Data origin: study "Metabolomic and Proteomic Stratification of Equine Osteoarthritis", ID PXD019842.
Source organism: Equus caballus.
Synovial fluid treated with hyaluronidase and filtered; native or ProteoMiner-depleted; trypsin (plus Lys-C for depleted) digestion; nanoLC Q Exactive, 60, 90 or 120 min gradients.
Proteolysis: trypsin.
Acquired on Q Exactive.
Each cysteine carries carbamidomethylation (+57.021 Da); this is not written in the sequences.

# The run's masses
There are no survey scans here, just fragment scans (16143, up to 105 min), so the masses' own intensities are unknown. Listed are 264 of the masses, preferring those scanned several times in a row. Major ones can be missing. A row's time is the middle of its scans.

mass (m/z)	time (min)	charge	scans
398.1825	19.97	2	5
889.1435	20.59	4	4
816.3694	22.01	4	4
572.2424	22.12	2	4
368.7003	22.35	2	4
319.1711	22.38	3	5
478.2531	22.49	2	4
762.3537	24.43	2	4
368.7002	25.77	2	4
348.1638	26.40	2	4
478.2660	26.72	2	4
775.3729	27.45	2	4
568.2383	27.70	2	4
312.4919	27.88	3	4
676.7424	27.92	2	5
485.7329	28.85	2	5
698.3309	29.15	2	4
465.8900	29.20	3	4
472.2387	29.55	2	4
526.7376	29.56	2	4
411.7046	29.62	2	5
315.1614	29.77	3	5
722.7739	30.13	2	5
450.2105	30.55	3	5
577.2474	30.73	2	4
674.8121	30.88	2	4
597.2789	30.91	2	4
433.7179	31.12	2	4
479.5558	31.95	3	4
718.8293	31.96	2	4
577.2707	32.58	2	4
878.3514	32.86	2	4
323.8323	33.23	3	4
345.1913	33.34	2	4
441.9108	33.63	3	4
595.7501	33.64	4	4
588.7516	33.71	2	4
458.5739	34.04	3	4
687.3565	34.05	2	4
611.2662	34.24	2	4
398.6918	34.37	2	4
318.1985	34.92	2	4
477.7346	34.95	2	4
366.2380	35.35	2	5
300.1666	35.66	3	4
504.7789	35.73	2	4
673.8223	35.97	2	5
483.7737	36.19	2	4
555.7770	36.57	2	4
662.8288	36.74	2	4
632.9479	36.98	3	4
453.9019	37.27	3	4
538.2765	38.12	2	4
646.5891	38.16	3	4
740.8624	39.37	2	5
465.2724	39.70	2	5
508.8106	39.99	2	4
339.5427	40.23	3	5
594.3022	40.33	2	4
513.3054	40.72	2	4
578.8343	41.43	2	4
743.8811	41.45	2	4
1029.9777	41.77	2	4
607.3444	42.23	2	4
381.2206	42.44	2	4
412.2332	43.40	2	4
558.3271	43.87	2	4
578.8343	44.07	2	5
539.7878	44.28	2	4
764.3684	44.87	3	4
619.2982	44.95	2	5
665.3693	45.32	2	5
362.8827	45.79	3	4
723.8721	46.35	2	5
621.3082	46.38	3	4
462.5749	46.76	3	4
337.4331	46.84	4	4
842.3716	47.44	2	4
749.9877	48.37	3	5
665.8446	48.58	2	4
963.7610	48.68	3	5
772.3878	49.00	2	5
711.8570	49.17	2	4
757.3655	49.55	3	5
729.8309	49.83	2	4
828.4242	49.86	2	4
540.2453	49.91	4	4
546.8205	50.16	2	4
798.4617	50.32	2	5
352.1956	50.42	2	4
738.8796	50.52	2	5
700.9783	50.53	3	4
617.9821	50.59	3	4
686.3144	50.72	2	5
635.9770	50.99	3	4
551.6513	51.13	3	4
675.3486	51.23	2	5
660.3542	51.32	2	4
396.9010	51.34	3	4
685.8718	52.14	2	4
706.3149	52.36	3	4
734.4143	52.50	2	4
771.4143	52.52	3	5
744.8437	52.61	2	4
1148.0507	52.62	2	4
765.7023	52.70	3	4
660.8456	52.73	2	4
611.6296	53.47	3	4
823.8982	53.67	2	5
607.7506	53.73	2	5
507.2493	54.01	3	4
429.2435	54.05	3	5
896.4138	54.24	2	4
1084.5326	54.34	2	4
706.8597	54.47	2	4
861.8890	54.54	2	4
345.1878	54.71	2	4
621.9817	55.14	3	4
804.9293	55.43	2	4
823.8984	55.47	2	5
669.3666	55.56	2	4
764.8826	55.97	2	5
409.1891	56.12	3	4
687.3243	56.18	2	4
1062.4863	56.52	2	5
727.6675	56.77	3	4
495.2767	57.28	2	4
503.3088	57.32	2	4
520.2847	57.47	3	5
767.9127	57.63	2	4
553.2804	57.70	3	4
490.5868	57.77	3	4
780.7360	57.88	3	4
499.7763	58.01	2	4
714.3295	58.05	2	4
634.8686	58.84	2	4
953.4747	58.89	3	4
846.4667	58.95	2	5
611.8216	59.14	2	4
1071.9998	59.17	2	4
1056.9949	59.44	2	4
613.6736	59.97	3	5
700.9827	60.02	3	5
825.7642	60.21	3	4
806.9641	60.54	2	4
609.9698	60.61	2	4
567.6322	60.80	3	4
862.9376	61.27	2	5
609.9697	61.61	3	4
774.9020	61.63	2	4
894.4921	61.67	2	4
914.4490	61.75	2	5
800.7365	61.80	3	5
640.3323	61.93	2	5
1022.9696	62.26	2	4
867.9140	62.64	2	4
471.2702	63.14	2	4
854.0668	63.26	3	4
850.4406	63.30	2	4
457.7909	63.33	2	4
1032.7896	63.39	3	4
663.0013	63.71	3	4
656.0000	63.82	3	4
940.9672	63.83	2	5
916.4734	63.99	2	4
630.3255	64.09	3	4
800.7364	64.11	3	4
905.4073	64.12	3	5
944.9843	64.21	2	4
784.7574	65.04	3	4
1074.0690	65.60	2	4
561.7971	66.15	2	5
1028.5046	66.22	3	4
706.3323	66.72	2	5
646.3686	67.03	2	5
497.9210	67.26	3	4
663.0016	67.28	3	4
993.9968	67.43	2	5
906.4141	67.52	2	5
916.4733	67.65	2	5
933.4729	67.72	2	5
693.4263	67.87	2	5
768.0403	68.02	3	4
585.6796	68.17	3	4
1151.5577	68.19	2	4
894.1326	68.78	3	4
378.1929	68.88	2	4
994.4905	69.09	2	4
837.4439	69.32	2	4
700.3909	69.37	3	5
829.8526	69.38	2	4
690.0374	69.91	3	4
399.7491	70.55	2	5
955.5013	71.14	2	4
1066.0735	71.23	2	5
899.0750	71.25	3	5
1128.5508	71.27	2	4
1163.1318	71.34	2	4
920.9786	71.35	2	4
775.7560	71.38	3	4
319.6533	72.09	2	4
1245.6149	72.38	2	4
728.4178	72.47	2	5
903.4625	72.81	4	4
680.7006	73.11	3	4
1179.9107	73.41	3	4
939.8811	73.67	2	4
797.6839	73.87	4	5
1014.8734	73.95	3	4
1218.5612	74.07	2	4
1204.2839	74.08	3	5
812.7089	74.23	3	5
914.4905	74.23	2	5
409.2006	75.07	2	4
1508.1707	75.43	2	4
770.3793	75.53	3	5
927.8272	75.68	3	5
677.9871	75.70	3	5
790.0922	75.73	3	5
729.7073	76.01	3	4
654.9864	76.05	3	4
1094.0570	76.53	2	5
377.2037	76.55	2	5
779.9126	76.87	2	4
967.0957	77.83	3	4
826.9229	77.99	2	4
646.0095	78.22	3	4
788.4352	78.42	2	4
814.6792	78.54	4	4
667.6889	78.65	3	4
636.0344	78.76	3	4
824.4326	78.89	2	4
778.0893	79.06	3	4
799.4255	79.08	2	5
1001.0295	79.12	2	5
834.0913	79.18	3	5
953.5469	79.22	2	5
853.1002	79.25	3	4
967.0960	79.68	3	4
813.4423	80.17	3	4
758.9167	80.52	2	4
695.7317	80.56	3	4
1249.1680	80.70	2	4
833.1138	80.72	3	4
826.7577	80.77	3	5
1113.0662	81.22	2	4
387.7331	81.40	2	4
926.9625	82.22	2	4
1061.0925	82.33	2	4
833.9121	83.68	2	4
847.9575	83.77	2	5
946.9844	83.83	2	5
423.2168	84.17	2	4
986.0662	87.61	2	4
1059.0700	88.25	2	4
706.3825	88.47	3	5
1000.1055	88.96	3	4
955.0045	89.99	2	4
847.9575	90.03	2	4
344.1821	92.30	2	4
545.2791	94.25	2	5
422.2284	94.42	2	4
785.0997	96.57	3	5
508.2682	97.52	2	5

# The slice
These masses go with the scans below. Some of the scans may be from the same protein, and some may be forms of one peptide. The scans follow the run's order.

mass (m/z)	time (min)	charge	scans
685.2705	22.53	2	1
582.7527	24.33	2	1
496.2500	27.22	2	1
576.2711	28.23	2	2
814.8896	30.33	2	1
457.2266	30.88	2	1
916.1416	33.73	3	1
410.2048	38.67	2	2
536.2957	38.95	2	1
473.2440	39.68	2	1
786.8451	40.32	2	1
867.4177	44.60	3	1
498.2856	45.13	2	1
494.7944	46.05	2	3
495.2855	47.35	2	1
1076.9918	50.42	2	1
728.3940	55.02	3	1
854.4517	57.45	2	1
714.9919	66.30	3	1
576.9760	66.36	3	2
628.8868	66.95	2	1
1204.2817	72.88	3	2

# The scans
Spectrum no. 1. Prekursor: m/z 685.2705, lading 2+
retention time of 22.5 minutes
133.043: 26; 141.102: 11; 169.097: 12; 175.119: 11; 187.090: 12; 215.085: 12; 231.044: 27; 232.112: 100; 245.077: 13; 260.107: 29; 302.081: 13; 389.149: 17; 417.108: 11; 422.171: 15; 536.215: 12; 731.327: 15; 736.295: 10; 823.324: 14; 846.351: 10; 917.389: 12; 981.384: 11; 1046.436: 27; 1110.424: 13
Explained peaks:
mz,ion
133.043,a1+
175.119,y1+
232.112,a2+
260.107,b2+
389.149,b3+
731.327,y6-CH4SO+
846.351,y7-CH4SO+
917.389,y8-CH4SO+
981.384,y8+
1046.436,y9-CH4SO+
1110.424,y9+
Best hit: CVEADCGQM(ox)QR
ID confidence: highly likely
Protein: Complement C5 (C5, A0A9L0RMF3)

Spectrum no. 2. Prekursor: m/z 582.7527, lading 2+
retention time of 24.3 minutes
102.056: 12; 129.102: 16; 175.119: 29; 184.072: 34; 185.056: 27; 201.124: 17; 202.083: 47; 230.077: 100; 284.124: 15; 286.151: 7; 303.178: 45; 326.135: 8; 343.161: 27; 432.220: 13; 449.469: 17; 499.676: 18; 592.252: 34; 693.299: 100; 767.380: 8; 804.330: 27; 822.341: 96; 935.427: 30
Explained peaks:
mz,ion
102.056,imm(E)
175.119,y1+
202.083,a2+
230.077,b2+
286.151,y2-NH3+
303.178,y2+
326.135,b3-NH3+
343.161,b3+
432.220,y3+
592.252,y4+
693.299,y5+
804.330,y6-H2O+
822.341,y6+
935.427,y7+
Best hit: NDLETCEQR
ID confidence: almost certain
Protein: Complement C5 (C5, A0A9L0RMF3)

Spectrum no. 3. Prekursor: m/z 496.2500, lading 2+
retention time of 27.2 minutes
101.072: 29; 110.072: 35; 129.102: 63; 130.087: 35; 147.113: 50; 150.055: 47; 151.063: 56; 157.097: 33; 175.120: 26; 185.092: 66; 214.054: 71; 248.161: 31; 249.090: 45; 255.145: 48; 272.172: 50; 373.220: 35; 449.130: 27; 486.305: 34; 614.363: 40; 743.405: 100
Explained peaks:
mz,ion
101.072,imm(Q)
175.120,y1+
185.092,b2-CH4SO+
249.090,b2+
255.145,y2-NH3+
272.172,y2+
373.220,y3+
486.305,y4+
614.363,y5+
743.405,y6+
Best hit: TM(ox)EQLTPR
ID confidence: almost certain
Protein: Apolipoprotein B (APOB, A0A3Q2HRX3)

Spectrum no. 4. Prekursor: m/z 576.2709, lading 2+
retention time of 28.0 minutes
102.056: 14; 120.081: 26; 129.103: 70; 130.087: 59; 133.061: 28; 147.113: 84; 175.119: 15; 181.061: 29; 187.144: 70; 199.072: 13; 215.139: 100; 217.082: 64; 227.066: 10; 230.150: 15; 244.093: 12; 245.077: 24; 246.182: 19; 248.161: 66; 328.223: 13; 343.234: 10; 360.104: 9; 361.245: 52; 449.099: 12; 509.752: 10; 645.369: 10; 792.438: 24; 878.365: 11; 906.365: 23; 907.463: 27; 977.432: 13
Explained peaks:
mz,ion
102.056,imm(E)
120.081,imm(F)
129.103,y1-H2O+
130.087,y1-NH3+
147.113,y1+
217.082,a2+
227.066,b2-H2O+
245.077,b2+
246.182,y2+
360.104,b3+
509.752,y8-H2O++
645.369,y5+
792.438,y6+
878.365,a7+
906.365,b7+
907.463,y7+
Best hit: DQ(deam)DFNREVK
ID confidence: almost certain
Protein: Prothrombin (F2, F7BFJ1)

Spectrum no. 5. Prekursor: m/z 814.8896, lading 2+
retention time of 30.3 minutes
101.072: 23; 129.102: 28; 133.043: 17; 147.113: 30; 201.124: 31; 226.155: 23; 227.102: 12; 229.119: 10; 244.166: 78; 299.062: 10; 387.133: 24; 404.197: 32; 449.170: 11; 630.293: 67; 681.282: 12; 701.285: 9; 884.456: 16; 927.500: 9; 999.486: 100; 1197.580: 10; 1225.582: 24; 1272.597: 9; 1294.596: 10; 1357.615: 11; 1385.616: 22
Explained peaks:
mz,ion
101.072,imm(Q)
129.102,y1-H2O+
133.043,imm(C(cam))
147.113,y1+
201.124,a2+
226.155,y2-H2O+
227.102,internal PE
229.119,b2+
244.166,y2+
387.133,internal PEC
404.197,y3+
630.293,y5+
884.456,b8+
999.486,b9+
1197.580,a11+
1225.582,b11+
1272.597,y11+
1357.615,a12+
1385.616,b12+
Best hit: DLQTAQRADPECPK
ID confidence: almost certain
Protein: Complement C3 (C3, A0A9L0RG95)

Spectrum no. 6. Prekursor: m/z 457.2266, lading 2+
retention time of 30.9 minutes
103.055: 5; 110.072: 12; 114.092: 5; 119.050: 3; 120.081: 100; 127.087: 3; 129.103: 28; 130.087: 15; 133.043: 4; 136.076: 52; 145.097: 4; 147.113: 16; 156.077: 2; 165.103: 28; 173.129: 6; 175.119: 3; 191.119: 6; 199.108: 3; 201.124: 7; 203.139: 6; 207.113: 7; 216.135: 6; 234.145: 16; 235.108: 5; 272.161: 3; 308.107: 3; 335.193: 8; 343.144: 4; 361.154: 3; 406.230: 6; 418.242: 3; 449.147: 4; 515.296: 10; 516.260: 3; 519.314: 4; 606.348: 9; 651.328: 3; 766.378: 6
Explained peaks:
mz,ion
120.081,imm(F)
129.103,y1-H2O+
130.087,y1-NH3+
133.043,imm(C(cam))
147.113,y1+
173.129,internal SL-CO
201.124,internal SL
216.135,y2-H2O+
234.145,y2+
272.161,internal SLA
308.107,b2+
335.193,y3+
343.144,internal CSL-H2O
361.154,internal CSL
406.230,y4+
519.314,y5+
606.348,y6+
766.378,y7+
Best hit: FCSLATSK
ID confidence: almost certain
Protein: Complement C3 (C3, A0A9L0RG95)

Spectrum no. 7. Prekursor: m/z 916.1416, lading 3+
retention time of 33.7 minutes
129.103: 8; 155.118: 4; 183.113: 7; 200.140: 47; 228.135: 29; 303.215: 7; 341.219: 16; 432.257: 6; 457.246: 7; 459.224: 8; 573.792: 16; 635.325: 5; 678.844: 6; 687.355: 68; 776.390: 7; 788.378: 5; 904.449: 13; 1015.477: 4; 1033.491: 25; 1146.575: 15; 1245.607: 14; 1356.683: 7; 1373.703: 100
Explained peaks:
mz,ion
129.103,y1-H2O+
200.140,internal LN-CO
228.135,internal LN
341.219,internal LNL
678.844,b13-NH3++
687.355,b13++
1356.683,b13-NH3+
1373.703,b13+
Best hit: ESEATSVTERGILDLNLRNCLIDK
ID confidence: about even
Protein: Coiled-coil domain containing 146 (CCDC146, A0A9L0TCZ8), if the peptide is right

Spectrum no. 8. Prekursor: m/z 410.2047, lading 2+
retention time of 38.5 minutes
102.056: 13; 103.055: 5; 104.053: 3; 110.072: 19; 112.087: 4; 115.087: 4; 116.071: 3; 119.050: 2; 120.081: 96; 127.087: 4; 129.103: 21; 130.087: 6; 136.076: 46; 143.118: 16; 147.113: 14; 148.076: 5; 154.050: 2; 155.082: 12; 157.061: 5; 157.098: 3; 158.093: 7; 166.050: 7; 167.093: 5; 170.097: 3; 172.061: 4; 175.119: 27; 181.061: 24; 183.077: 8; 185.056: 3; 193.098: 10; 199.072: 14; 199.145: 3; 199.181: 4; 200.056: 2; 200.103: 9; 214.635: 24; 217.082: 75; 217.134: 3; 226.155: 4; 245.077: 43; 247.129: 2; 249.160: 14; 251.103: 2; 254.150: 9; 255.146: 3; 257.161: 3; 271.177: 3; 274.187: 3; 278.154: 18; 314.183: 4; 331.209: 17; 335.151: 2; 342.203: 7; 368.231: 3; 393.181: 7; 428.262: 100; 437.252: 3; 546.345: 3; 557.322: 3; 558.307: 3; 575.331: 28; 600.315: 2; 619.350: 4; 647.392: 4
Explained peaks:
mz,ion
102.056,imm(E)
112.087,imm(R-NH3)
120.081,imm(F)
127.087,internal PG-CO
129.103,internal GV-CO
155.082,internal PG
157.098,internal GV
158.093,y1-NH3+
175.119,y1+
214.635,y4++
217.082,a2+
245.077,b2+
254.150,internal PGV
257.161,y2-NH3+
274.187,y2+
314.183,y3-NH3+
331.209,y3+
428.262,y4+
558.307,y5-NH3+
575.331,y5+
Best hit: DEFPGVR
ID confidence: almost certain
Protein: Aggrecan core protein (ACAN, F7C3C6)

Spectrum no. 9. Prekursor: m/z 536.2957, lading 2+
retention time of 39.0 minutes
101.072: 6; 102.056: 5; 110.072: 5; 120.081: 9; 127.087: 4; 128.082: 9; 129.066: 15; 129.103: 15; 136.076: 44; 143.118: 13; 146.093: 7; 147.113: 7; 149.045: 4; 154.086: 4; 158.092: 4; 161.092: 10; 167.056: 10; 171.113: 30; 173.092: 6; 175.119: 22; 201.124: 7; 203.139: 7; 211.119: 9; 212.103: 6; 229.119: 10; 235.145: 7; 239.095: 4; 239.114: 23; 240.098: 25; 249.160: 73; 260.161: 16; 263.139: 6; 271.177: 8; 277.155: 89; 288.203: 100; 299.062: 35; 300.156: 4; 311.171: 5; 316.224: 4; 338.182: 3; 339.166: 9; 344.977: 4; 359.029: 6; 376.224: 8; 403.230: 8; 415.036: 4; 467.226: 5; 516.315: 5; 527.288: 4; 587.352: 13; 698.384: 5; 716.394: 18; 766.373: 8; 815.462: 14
Explained peaks:
mz,ion
101.072,a1+
102.056,imm(E)
158.092,y1-NH3+
175.119,y1+
239.114,b2-H2O+
240.098,b2-NH3+
271.177,y2-NH3+
288.203,y2+
300.156,internal VEA
338.182,b3-H2O+
339.166,b3-NH3+
403.230,y3+
467.226,b4-H2O+
516.315,y4+
527.288,prec-H2O++
587.352,y5+
698.384,y6-H2O+
716.394,y6+
766.373,b7-H2O+
815.462,y7+
Best hit: QQVEAIDIR
ID confidence: almost certain
Protein: Apolipoprotein B (APOB, A0A3Q2HRX3)

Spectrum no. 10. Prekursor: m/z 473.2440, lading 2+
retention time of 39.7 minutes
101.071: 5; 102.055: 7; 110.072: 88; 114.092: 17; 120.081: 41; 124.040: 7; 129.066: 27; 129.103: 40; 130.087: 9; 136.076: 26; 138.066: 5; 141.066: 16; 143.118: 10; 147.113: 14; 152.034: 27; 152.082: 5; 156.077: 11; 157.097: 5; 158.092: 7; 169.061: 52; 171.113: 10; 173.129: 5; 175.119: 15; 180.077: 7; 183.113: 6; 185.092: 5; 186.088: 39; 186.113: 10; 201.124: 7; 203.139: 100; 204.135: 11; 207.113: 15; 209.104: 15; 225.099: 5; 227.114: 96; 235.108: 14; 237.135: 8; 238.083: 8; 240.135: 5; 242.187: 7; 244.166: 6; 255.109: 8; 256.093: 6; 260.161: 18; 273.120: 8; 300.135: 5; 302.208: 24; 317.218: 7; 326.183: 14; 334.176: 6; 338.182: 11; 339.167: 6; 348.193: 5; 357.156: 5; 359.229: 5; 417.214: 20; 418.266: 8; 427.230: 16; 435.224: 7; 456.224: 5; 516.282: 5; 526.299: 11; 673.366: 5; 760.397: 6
Explained peaks:
mz,ion
101.071,imm(Q)
110.072,imm(H)
120.081,imm(F)
158.092,a2+
169.061,b2-NH3+
186.088,b2+
209.104,y2-H2O+
227.114,y2+
255.109,b3-H2O+
256.093,b3-NH3+
273.120,b3+
326.183,y3+
334.176,internal SFV
338.182,internal TVH
348.193,internal FVT
427.230,y4+
435.224,internal SFVT
526.299,y5+
673.366,y6+
760.397,y7+
Best hit: GQSFVTVHA
ID confidence: almost certain
Protein: Complement C3 (C3, A0A9L0RG95)

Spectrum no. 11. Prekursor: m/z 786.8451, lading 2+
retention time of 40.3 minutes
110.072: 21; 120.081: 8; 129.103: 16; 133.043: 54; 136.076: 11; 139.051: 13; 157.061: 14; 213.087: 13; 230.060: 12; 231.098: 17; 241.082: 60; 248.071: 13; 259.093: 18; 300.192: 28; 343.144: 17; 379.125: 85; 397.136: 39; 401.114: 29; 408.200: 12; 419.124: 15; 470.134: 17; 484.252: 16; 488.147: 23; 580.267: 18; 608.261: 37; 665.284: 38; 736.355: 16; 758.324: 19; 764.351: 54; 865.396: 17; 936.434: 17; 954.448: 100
Explained peaks:
mz,ion
110.072,imm(H)
133.043,imm(C(cam))
231.098,a2+
241.082,b2-H2O+
259.093,b2+
401.114,b3-H2O+
419.124,b3+
484.252,y5+
488.147,b4-H2O+
608.261,internal PVCGGH
758.324,y8+
936.434,y10-H2O+
954.448,y10+
Best hit: EECSIPVCGGHGVTA
ID confidence: highly likely
Protein: Prothrombin (F2, F7BFJ1)

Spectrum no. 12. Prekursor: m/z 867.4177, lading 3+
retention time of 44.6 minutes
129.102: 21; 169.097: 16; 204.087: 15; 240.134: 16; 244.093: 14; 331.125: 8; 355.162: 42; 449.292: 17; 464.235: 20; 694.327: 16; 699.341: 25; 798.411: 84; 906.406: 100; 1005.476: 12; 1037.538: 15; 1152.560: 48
Explained peaks:
mz,ion
129.102,a2+
169.097,internal PA
240.134,internal PAA
244.093,internal DQ
331.125,internal SDQ
355.162,internal PAAD
464.235,y4+
694.327,y6+
699.341,b6+
798.411,b7+
906.406,y8+
1005.476,y9+
1037.538,b10+
1152.560,b11+
Best hit: GVQREEVPAADLSDQVPDTESETK
ID confidence: highly likely
Protein: Complement C3 (C3, A0A9L0RG95)

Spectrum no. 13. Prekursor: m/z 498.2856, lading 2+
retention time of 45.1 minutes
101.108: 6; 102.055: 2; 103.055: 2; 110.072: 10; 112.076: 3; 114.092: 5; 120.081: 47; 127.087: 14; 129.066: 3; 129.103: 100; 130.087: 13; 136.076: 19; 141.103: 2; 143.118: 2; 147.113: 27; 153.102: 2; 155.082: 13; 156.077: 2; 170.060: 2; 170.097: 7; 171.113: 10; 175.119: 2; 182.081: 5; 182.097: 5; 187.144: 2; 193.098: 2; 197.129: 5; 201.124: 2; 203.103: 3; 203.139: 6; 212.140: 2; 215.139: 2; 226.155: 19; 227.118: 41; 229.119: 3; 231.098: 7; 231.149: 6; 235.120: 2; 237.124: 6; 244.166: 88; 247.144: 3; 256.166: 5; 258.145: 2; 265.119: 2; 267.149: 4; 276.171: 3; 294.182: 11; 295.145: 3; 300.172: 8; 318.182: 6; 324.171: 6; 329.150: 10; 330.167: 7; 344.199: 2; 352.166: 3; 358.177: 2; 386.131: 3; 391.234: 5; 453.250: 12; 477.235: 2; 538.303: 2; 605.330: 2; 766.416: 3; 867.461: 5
Explained peaks:
mz,ion
101.108,a1+
102.055,imm(E)
120.081,imm(F)
129.103,y1-H2O+
130.087,y1-NH3+
147.113,y1+
212.140,b2-H2O+
226.155,y2-H2O+
244.166,y2+
330.167,internal TEV
391.234,y3+
477.235,internal TEVF
538.303,y4+
605.330,b5+
766.416,y6+
867.461,y7+
Best hit: KTEVFFPK
ID confidence: almost certain
Protein: Serpin family A member 10 (SERPINA10, A0A5F5Q4D2)

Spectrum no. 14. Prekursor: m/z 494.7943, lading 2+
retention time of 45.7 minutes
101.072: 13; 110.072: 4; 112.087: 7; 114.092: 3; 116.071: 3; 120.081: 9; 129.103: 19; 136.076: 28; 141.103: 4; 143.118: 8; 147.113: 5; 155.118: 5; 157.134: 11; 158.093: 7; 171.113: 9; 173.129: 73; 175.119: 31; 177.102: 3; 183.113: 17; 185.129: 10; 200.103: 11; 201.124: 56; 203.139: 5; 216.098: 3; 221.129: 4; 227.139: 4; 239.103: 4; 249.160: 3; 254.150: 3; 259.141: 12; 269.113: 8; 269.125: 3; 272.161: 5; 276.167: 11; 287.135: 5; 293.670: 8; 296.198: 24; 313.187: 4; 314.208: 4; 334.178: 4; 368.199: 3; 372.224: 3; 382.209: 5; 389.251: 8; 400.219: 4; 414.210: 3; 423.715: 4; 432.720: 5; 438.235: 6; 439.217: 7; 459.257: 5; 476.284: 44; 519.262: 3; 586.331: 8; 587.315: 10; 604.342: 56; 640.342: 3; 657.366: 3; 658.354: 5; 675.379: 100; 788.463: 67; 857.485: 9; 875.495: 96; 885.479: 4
Explained peaks:
mz,ion
101.072,imm(Q)
112.087,imm(R-NH3)
157.134,internal LA-CO
158.093,y1-NH3+
173.129,a2+
175.119,y1+
183.113,b2-H2O+
185.129,internal LA
200.103,internal AQ
201.124,b2+
216.098,internal QS
254.150,internal SLA-H2O
259.141,y2-NH3+
269.125,internal AQS-H2O
272.161,internal SLA
276.167,y2+
287.135,internal AQS
293.670,y5-H2O++
296.198,b3-H2O+
313.187,internal LAQ
314.208,b3+
372.224,y3-NH3+
389.251,y3+
400.219,internal SLAQ
459.257,y4-NH3+
476.284,y4+
586.331,y5-H2O+
587.315,y5-NH3+
604.342,y5+
657.366,y6-H2O+
658.354,y6-NH3+
675.379,y6+
788.463,y7+
857.485,y8-H2O+
875.495,y8+
Best hit: ISLAQSLTR
ID confidence: almost certain
Protein: Complement C3 (C3, A0A9L0RG95)

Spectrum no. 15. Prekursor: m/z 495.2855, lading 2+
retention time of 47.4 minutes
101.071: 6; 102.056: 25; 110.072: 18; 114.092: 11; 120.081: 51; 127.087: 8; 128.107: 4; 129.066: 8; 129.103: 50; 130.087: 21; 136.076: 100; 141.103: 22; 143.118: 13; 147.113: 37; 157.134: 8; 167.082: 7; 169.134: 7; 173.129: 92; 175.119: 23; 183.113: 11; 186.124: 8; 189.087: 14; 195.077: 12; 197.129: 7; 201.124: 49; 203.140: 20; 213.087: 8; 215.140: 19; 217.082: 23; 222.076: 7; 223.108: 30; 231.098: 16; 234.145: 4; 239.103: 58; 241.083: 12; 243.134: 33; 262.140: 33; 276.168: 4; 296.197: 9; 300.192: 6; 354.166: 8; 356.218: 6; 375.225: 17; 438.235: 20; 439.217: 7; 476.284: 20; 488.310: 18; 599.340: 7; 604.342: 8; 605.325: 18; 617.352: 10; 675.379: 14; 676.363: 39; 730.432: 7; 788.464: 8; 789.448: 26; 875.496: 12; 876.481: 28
Compared with scan 14, this peptide measures about 0.98 Da heavier. Shared peaks include that scan's b2+, y1+, y2+ and y4+. Moved by the same mass: that scan's y5+ to 605.325, y6+ to 676.363, y7+ to 789.448, y8+ to 876.481.
Explained peaks:
mz,ion
173.129,a2+
175.119,y1+
183.113,b2-H2O+
201.124,b2+
276.168,y2+
296.197,b3-H2O+
476.284,y4+
605.325,y5+
676.363,y6+
789.448,y7+
876.481,y8+
Best hit: ISLAQ(deam)SLTR
ID confidence: almost certain
Protein: Complement C3 (C3, A0A9L0RG95)

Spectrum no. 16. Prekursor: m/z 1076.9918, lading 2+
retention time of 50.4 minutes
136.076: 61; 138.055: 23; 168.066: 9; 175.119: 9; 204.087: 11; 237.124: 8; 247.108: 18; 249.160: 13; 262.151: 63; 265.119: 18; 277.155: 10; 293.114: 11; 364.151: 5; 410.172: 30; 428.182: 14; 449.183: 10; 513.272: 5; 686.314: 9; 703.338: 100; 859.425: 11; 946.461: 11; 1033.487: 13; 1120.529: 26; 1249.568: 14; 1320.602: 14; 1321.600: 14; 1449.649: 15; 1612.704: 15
Explained peaks:
mz,ion
136.076,imm(Y)
175.119,y1+
237.124,a2+
247.108,b2-H2O+
249.160,internal YI-CO
262.151,y2+
265.119,b2+
277.155,internal YI
293.114,internal YE
364.151,internal YEA
410.172,b3-H2O+
428.182,b3+
686.314,b5-H2O+
703.338,y7+
859.425,y9+
946.461,y10+
1033.487,y11+
1120.529,y12+
1249.568,y13+
1320.602,y14+
1321.600,y14+ isotope
1449.649,y15+
1612.704,y16+
Best hit: YTYIYEAESSSGVPGTADSR
ID confidence: almost certain
Protein: Apolipoprotein B (APOB, A0A3Q2HRX3)

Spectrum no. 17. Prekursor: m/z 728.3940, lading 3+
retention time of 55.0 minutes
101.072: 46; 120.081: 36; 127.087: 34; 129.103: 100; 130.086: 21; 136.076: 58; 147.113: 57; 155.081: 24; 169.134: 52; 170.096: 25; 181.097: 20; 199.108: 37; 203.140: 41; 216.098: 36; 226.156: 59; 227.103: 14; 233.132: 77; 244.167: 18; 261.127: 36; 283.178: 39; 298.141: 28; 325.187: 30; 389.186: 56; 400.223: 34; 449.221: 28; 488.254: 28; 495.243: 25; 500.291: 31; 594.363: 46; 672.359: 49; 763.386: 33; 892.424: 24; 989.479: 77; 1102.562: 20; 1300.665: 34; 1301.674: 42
Explained peaks:
mz,ion
101.072,imm(Q)
129.103,y1-H2O+
130.086,y1-NH3+
147.113,y1+
233.132,a2+
261.127,b2+
283.178,internal GPK
298.141,internal PEA
325.187,b3-CH4SO+
389.186,b3+
488.254,b4+
495.243,y9++
594.363,b6-CH4SO+
763.386,y7+
892.424,y8+
989.479,y9+
1102.562,y10+
1300.665,y12+
1301.674,y12+ isotope
Best hit: M(ox)LQVLGPKPTLPEATEDTVK
ID confidence: highly likely
Protein: Gelsolin (GSN, Q28372)

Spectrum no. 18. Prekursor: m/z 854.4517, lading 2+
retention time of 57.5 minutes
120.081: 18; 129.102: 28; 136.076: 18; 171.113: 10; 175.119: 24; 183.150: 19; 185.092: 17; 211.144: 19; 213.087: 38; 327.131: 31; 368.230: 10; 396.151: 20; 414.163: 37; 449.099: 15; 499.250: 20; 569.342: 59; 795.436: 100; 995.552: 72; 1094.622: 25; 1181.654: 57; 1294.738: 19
Explained peaks:
mz,ion
175.119,y1+
183.150,internal IP-CO
185.092,a2+
211.144,internal IP
213.087,b2+
327.131,b3+
368.230,y3-NH3+
396.151,b4-H2O+
414.163,b4+
569.342,y5+
795.436,y7+
995.552,y9+
1094.622,y10+
1181.654,y11+
1294.738,y12+
Best hit: PDNSLSVSIPEPSPLR
ID confidence: almost certain
Protein: Aggrecan core protein (ACAN, F7C3C6)

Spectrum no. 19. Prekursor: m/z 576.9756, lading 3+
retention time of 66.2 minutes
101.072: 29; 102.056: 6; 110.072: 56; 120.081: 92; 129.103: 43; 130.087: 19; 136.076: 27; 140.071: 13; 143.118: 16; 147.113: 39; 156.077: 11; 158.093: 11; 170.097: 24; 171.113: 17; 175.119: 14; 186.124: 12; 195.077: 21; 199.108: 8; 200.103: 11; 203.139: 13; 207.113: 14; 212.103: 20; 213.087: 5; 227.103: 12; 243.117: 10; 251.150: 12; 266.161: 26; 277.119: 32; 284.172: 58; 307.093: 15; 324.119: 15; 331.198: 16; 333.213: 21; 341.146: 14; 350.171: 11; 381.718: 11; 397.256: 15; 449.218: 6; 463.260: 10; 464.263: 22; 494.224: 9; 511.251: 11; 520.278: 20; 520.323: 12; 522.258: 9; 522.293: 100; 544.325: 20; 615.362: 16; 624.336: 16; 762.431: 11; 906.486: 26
Explained peaks:
mz,ion
101.072,imm(Q)
102.056,imm(E)
110.072,imm(H)
120.081,imm(F)
129.103,y1-H2O+
130.087,y1-NH3+
143.118,internal LG-CO
147.113,y1+
171.113,internal LG
195.077,b2-NH3+
199.108,internal PE-CO
200.103,internal AQ
212.103,b2+
227.103,internal PE
251.150,internal IH
266.161,y2-H2O+
284.172,y2+
324.119,b3-NH3+
341.146,b3+
381.718,y6++
397.256,y3+
494.224,b5-NH3+
511.251,b5+
544.325,y4+
615.362,y5+
624.336,b6+
762.431,y6+
906.486,y8+
Best hit: NPELGLAQGSFAFIHK
ID confidence: almost certain
Protein: Serpin family A member 10 (SERPINA10, A0A5F5Q4D2)

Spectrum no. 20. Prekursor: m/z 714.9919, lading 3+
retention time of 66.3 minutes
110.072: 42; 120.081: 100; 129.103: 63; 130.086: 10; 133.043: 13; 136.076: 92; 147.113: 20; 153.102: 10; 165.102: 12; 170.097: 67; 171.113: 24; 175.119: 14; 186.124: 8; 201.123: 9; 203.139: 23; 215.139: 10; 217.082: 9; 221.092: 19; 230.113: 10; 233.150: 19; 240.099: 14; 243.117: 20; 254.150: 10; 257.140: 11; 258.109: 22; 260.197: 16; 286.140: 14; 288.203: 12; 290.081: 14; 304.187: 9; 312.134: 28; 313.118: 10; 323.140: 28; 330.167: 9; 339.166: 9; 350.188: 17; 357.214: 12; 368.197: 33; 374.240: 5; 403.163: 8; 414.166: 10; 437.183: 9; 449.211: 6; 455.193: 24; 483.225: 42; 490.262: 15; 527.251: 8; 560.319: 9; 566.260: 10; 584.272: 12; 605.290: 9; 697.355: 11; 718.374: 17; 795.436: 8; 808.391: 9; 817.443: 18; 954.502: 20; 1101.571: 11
Explained peaks:
mz,ion
110.072,imm(H)
120.081,imm(F)
133.043,imm(C(cam))
136.076,imm(Y)
175.119,y1+
221.092,b2+
258.109,internal AAD
490.262,y4+
605.290,y5+
718.374,y6+
808.391,y14++
817.443,y7+
954.502,y8+
1101.571,y9+
Best hit: YGFCEAADQFHVLDEVSR
ID confidence: almost certain
Protein: TNF receptor associated factor 2 (C8G, F6Y0C1)

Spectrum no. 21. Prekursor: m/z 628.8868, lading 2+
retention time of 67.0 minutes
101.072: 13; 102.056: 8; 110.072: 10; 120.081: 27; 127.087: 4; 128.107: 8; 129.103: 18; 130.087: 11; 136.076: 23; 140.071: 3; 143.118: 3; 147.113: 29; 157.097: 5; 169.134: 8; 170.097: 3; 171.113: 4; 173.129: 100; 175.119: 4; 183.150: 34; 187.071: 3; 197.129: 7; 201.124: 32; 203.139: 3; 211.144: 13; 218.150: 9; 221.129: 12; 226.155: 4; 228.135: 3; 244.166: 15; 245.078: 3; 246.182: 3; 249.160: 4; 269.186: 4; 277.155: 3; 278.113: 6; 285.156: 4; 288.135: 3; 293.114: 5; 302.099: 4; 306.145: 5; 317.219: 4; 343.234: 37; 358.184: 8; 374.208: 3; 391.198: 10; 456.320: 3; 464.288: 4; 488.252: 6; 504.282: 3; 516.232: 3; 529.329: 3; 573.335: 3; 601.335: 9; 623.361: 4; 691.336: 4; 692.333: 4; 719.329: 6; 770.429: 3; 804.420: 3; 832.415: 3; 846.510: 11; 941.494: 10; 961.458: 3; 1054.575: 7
Explained peaks:
mz,ion
129.103,y1-H2O+
130.087,y1-NH3+
136.076,imm(Y)
147.113,y1+
169.134,internal PV-CO
173.129,a2+
183.150,internal PI-CO
197.129,internal PV
201.124,b2+
211.144,internal PI
228.135,internal NL
246.182,y2+
249.160,internal IY-CO
277.155,internal IY
278.113,internal YN
343.234,y3+
374.208,internal PIY
391.198,internal IYN
456.320,y4+
488.252,internal PIYN
504.282,internal IYNL
601.335,internal PIYNL
846.510,y7+
Best hit: LSPIYNLIPVK
ID confidence: almost certain
Protein: Complement component C9 (C9, P48770)

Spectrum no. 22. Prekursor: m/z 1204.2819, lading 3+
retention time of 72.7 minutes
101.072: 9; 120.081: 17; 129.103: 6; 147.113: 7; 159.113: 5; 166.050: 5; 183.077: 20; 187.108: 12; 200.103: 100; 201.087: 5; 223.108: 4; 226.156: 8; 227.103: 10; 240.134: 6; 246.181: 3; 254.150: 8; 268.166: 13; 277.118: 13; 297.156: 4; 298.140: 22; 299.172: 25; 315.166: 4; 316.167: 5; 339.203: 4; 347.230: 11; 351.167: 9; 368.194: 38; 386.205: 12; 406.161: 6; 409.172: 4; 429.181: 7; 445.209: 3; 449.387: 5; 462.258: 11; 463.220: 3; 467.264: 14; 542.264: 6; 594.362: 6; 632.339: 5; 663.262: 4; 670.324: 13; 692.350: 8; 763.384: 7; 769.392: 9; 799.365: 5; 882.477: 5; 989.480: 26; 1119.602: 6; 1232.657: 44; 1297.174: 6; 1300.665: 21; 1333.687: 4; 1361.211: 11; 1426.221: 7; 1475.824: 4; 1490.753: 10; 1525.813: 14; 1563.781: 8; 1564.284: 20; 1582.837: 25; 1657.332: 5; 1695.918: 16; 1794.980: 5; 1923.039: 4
Relative to scan 17, the neutral mass is about 1427.66 Da heavier. Recurring here: scan 17's y1+, y7+, y9+ and y12+.
Explained peaks:
mz,ion
101.072,imm(Q)
120.081,imm(F)
129.103,y1-H2O+
147.113,y1+
159.113,internal VS-CO
183.077,b2-NH3+
187.108,internal VS
200.103,b2+
201.087,internal AE
226.156,internal PK
227.103,internal EP
246.181,y2+
268.166,internal LGP
277.118,internal FE
297.156,internal QVS-H2O
298.140,internal AEP
299.172,b3+
315.166,internal QVS
316.167,internal AML
347.230,y3+
368.194,b4-H2O+
386.205,b4+
406.161,internal FEE
429.181,internal PEAM
445.209,internal EAML
462.258,y4+
463.220,internal SVFE
467.264,b5-H2O+
542.264,internal PEAML
632.339,b6+
670.324,internal PEAMLQ
692.350,y6+
763.384,y7+
989.480,y9+
1119.602,y21++
1232.657,y23++
1297.174,y24++
1300.665,y12+
1361.211,y26++
1525.813,y14+
1563.781,y29++
1564.284,y29++ isotope
1582.837,y15+
1695.918,y16+
1794.980,y17+
1923.039,y18+
Best hit: AQVSVFEEGAEPEAMLQVLGPKPTLPEATEDTVK
ID confidence: almost certain
Protein: Gelsolin (GSN, Q28372)

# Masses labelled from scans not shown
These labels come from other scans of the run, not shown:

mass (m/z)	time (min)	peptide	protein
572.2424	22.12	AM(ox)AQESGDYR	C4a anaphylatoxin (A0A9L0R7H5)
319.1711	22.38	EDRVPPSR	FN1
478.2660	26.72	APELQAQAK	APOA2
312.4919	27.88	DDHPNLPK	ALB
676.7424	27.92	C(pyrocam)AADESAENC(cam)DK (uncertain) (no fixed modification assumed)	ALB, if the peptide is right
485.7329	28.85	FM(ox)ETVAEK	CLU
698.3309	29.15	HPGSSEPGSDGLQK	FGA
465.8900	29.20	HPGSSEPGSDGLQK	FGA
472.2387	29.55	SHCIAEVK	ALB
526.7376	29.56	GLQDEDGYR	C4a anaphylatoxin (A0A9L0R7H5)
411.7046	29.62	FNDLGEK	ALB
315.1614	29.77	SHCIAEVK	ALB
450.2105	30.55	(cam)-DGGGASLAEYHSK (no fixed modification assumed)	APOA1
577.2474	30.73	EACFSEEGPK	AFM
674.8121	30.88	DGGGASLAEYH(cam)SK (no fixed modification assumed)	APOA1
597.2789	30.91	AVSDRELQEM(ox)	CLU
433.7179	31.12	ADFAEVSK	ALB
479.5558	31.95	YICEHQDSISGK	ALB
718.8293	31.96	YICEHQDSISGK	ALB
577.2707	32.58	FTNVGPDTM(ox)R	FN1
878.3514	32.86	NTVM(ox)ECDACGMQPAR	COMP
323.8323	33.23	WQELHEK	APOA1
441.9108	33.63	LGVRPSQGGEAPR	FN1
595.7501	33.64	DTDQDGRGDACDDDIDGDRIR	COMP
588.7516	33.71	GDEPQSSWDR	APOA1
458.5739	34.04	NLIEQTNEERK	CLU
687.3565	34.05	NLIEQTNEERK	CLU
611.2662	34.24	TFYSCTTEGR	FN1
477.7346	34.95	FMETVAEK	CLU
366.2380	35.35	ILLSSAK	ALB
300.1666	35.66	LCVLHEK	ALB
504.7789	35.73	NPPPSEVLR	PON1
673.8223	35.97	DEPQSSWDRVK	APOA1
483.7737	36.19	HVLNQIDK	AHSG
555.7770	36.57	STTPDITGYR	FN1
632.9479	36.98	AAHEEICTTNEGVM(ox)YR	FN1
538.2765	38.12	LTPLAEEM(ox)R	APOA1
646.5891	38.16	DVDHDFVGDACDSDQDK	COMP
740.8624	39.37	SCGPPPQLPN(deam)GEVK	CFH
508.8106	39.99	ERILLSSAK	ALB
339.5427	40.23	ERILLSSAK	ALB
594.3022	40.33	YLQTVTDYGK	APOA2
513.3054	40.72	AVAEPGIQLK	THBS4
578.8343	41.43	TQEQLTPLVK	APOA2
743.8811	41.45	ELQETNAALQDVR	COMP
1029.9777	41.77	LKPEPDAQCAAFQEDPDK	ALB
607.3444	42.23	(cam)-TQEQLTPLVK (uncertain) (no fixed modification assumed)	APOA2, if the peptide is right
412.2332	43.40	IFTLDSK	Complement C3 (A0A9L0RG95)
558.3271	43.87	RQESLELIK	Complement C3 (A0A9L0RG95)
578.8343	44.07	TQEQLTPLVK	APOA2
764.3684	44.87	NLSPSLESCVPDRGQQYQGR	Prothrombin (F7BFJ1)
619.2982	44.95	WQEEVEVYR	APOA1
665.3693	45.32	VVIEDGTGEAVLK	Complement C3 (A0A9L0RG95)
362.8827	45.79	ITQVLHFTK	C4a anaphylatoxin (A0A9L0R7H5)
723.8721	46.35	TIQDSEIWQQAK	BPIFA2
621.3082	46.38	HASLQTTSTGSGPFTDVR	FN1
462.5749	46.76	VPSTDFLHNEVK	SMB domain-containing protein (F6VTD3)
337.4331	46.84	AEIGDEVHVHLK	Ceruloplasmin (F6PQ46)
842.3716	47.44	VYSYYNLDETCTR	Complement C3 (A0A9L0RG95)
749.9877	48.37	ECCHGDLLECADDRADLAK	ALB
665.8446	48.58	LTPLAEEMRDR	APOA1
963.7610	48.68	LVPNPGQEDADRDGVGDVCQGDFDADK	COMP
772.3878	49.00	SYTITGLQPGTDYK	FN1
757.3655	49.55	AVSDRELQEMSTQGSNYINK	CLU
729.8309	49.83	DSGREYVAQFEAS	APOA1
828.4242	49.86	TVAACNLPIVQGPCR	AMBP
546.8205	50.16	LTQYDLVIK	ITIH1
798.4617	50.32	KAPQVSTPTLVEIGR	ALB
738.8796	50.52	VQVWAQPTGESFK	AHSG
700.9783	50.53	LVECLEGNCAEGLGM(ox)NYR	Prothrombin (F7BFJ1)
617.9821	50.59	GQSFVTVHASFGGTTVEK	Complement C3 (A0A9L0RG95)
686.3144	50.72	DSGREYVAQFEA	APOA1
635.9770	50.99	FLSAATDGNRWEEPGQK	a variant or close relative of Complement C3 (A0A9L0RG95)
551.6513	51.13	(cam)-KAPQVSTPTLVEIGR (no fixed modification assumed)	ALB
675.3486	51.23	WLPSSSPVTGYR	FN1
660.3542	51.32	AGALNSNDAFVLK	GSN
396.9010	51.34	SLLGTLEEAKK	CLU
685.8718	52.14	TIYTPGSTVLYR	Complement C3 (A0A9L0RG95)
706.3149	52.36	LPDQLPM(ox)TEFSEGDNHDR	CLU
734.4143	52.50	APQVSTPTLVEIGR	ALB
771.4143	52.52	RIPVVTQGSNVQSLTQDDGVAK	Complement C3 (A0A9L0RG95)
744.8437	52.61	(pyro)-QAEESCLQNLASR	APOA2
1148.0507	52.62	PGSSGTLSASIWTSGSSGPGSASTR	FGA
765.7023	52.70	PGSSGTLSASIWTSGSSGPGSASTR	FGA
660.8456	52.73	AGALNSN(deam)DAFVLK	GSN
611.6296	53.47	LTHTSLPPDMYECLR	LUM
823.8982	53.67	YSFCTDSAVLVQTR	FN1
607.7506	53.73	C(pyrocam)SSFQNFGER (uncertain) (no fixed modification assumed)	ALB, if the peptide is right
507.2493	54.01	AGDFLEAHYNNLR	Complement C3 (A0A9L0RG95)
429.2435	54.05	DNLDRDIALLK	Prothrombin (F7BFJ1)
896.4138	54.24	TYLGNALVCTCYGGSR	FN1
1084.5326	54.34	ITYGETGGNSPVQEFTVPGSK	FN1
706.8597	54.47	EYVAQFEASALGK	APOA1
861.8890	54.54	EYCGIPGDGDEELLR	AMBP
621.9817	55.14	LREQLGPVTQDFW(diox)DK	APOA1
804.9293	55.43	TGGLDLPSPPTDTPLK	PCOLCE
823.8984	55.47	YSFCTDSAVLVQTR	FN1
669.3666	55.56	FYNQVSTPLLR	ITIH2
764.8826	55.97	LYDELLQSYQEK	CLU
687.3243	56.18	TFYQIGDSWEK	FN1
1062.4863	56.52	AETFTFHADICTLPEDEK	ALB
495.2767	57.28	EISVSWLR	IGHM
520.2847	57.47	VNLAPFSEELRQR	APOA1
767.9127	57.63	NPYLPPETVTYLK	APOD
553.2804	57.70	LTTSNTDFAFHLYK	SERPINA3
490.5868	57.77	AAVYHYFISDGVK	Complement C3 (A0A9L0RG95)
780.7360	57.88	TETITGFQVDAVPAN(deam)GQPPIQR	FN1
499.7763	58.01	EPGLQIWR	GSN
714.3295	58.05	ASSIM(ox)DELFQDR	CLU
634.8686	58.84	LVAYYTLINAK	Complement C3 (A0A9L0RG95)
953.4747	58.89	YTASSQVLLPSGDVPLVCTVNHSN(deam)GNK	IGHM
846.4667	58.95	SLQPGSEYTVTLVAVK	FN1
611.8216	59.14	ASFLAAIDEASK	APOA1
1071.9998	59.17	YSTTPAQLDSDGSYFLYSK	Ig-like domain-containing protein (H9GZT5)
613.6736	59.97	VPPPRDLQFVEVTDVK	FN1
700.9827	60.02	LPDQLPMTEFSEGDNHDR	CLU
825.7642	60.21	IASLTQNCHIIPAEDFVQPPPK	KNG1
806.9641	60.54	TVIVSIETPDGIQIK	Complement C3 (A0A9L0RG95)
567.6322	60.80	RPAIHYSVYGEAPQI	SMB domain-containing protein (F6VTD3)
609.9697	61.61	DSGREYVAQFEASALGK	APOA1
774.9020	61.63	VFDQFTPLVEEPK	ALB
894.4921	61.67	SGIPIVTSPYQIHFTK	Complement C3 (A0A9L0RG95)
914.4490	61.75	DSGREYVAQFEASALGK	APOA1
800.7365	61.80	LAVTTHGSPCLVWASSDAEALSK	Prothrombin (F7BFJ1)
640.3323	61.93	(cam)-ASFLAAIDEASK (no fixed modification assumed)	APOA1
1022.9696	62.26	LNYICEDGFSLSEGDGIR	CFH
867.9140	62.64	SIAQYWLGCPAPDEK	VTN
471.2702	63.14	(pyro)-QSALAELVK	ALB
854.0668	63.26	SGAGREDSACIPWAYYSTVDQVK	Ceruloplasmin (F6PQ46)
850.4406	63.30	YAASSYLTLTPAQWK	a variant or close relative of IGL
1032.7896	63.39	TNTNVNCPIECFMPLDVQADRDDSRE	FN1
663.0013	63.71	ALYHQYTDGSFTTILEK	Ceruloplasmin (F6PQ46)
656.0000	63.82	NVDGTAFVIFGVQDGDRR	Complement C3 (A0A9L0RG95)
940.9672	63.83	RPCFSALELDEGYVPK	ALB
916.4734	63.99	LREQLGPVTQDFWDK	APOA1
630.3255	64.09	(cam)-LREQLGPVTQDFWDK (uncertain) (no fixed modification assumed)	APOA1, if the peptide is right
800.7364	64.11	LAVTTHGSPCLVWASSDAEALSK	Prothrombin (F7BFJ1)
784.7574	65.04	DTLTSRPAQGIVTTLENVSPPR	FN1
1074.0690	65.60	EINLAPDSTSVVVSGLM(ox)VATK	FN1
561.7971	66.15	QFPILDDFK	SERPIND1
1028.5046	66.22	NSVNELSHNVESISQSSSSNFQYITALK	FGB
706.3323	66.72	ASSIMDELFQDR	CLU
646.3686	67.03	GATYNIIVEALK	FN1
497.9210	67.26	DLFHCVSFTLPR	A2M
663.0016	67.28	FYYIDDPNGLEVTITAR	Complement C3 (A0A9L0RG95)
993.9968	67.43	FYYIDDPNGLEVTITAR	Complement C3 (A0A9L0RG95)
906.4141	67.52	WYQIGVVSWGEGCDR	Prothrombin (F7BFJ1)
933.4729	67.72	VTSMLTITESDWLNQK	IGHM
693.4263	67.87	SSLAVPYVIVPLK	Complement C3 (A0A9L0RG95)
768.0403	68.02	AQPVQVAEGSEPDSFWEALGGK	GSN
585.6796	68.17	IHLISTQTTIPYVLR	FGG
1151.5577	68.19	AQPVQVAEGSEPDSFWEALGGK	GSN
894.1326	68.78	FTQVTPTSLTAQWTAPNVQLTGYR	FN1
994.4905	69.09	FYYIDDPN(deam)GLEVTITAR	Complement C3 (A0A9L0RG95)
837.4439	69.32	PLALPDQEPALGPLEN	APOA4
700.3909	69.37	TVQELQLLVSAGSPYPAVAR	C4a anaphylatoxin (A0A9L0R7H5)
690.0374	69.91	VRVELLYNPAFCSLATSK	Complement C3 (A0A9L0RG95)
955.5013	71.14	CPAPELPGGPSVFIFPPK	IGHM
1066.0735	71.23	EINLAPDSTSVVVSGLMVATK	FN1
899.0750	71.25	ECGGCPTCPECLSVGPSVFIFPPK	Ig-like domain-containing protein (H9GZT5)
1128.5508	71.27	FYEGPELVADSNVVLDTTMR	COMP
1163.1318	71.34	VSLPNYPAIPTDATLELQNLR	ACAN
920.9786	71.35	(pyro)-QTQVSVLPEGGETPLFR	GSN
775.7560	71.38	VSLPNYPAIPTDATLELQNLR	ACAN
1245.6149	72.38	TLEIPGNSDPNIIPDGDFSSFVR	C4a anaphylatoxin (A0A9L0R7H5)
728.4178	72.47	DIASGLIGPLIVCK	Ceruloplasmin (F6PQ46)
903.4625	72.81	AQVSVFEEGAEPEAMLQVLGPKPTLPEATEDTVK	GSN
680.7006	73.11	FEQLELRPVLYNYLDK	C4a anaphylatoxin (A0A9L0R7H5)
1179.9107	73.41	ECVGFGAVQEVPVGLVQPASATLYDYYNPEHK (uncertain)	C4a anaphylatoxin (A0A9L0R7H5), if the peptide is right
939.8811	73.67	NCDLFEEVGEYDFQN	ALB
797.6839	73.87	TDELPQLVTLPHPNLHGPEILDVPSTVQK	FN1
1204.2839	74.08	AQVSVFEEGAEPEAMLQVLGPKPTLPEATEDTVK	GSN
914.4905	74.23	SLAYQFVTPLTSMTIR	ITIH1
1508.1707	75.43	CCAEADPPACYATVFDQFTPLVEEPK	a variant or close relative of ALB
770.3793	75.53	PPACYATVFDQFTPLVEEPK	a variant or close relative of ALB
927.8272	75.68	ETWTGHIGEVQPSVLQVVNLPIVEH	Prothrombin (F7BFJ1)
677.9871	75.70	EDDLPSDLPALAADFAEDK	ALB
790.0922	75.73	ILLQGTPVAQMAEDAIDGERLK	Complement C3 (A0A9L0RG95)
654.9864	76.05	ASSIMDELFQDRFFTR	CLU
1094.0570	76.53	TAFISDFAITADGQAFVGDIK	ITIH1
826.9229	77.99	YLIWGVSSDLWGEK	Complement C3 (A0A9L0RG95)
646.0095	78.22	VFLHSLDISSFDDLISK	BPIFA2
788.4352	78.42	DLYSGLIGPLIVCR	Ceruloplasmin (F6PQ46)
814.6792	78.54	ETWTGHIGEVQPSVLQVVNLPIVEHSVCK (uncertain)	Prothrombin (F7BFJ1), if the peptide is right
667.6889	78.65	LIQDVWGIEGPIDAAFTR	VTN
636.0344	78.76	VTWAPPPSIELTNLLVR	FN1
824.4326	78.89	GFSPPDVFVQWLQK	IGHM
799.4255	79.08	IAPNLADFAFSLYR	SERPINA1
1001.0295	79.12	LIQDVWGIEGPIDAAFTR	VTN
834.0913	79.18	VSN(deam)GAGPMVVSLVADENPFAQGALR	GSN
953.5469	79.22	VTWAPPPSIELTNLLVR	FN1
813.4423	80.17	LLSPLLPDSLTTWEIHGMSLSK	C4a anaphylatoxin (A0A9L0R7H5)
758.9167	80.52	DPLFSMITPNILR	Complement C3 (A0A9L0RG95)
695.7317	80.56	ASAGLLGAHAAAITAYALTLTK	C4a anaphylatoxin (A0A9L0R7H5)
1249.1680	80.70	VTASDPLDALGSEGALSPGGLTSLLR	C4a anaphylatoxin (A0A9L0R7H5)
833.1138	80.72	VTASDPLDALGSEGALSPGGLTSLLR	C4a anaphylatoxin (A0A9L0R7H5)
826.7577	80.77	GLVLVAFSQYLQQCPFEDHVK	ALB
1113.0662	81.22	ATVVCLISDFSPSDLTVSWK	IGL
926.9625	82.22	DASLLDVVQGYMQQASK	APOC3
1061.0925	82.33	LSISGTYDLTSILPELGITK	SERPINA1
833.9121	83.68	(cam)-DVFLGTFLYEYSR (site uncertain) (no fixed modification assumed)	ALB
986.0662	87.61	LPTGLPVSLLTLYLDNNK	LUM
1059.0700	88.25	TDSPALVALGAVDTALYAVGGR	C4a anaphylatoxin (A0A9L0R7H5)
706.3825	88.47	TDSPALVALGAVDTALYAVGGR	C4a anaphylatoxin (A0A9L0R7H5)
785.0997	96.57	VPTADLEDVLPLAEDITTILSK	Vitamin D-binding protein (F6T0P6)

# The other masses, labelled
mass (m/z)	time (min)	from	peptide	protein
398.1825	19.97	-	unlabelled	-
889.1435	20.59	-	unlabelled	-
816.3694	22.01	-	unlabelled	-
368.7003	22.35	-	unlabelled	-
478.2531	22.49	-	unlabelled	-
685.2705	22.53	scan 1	CVEADCGQM(ox)QR	Complement C5 (A0A9L0RMF3)
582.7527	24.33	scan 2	NDLETCEQR	Complement C5 (A0A9L0RMF3)
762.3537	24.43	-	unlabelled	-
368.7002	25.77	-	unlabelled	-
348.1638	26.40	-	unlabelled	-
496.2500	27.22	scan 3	TM(ox)EQLTPR	APOB
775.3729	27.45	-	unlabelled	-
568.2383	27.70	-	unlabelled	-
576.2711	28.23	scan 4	DQ(deam)DFNREVK	Prothrombin (F7BFJ1)
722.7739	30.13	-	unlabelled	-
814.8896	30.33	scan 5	DLQTAQRADPECPK	Complement C3 (A0A9L0RG95)
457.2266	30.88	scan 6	FCSLATSK	Complement C3 (A0A9L0RG95)
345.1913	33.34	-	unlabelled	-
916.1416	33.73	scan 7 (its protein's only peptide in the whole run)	ESEATSVTERGILDLNLRNCLIDK (uncertain)	CCDC146, if the peptide is right (rests on one peptide)
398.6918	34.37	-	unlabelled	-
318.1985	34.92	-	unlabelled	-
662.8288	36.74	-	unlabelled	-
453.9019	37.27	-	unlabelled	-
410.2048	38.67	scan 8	DEFPGVR	ACAN
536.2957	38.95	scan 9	QQVEAIDIR	APOB
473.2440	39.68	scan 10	GQSFVTVHA	Complement C3 (A0A9L0RG95)
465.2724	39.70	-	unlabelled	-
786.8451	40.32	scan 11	EECSIPVCGGHGVTA	Prothrombin (F7BFJ1)
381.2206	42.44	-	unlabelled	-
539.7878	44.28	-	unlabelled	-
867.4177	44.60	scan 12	GVQREEVPAADLSDQVPDTESETK	Complement C3 (A0A9L0RG95)
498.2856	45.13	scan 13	KTEVFFPK	SERPINA10
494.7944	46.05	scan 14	ISLAQSLTR	Complement C3 (A0A9L0RG95)
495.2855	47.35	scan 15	ISLAQ(deam)SLTR	Complement C3 (A0A9L0RG95)
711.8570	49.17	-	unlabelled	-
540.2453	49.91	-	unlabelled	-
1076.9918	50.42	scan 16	YTYIYEAESSSGVPGTADSR	APOB
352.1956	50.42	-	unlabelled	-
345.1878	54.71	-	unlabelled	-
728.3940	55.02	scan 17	M(ox)LQVLGPKPTLPEATEDTVK	GSN
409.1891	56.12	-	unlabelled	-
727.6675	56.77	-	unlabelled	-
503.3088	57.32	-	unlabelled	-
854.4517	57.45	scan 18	PDNSLSVSIPEPSPLR	ACAN
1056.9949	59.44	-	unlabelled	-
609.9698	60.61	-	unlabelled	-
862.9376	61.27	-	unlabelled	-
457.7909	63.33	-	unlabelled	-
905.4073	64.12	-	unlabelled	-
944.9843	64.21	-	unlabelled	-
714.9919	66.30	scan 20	YGFCEAADQFHVLDEVSR	C8G
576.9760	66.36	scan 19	NPELGLAQGSFAFIHK	SERPINA10
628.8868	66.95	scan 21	LSPIYNLIPVK	C9
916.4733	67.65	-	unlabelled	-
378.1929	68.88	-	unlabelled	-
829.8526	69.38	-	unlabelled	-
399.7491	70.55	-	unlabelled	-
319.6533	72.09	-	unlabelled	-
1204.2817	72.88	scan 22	AQVSVFEEGAEPEAMLQVLGPKPTLPEATEDTVK	GSN
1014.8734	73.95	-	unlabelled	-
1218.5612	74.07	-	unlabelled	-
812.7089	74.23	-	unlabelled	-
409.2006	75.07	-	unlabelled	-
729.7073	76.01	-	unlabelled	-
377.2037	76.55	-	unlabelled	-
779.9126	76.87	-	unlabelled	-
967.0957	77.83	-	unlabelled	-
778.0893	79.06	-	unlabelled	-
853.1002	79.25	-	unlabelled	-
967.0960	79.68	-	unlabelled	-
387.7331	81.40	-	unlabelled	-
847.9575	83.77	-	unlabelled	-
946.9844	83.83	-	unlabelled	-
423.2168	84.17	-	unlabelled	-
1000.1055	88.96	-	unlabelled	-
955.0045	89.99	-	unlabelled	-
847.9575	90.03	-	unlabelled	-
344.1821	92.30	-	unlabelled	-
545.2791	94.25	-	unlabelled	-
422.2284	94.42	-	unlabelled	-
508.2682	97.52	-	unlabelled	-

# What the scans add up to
- Scans 1 and 2: 2 peptides of Complement C5 (C5, A0A9L0RMF3). These scans cover residues 706-714 and 1527-1537 of its 1679 residues.
- Scans 3, 9 and 16: 3 peptides of Apolipoprotein B (APOB, A0A3Q2HRX3). These scans cover residues 47-66, 493-500 and 2281-2289 of its 4562 residues.
- Scans 4 and 11: 2 peptides of Prothrombin (F2, F7BFJ1). These scans cover residues 180-194 and 248-256 of its 622 residues.
- Scans 5, 6, 10, 12, 14 and 15: 5 peptides of Complement C3 (C3, A0A9L0RG95). These scans cover residues 175-183, 355-363, 723-736, 945-952 and 1029-1052 of its 1736 residues.
- Scans 8 and 18: 2 peptides of Aggrecan core protein (ACAN, F7C3C6). These scans cover residues 25-40 and 225-231 of its 2665 residues.
- Scans 13 and 19: 2 peptides of Serpin family A member 10 (SERPINA10, A0A5F5Q4D2). These scans cover residues 187-202 and 364-371 of its 476 residues.
- Scans 17 and 22: 2 peptides of Gelsolin (GSN, Q28372). These scans cover residues 205-238 of its 731 residues.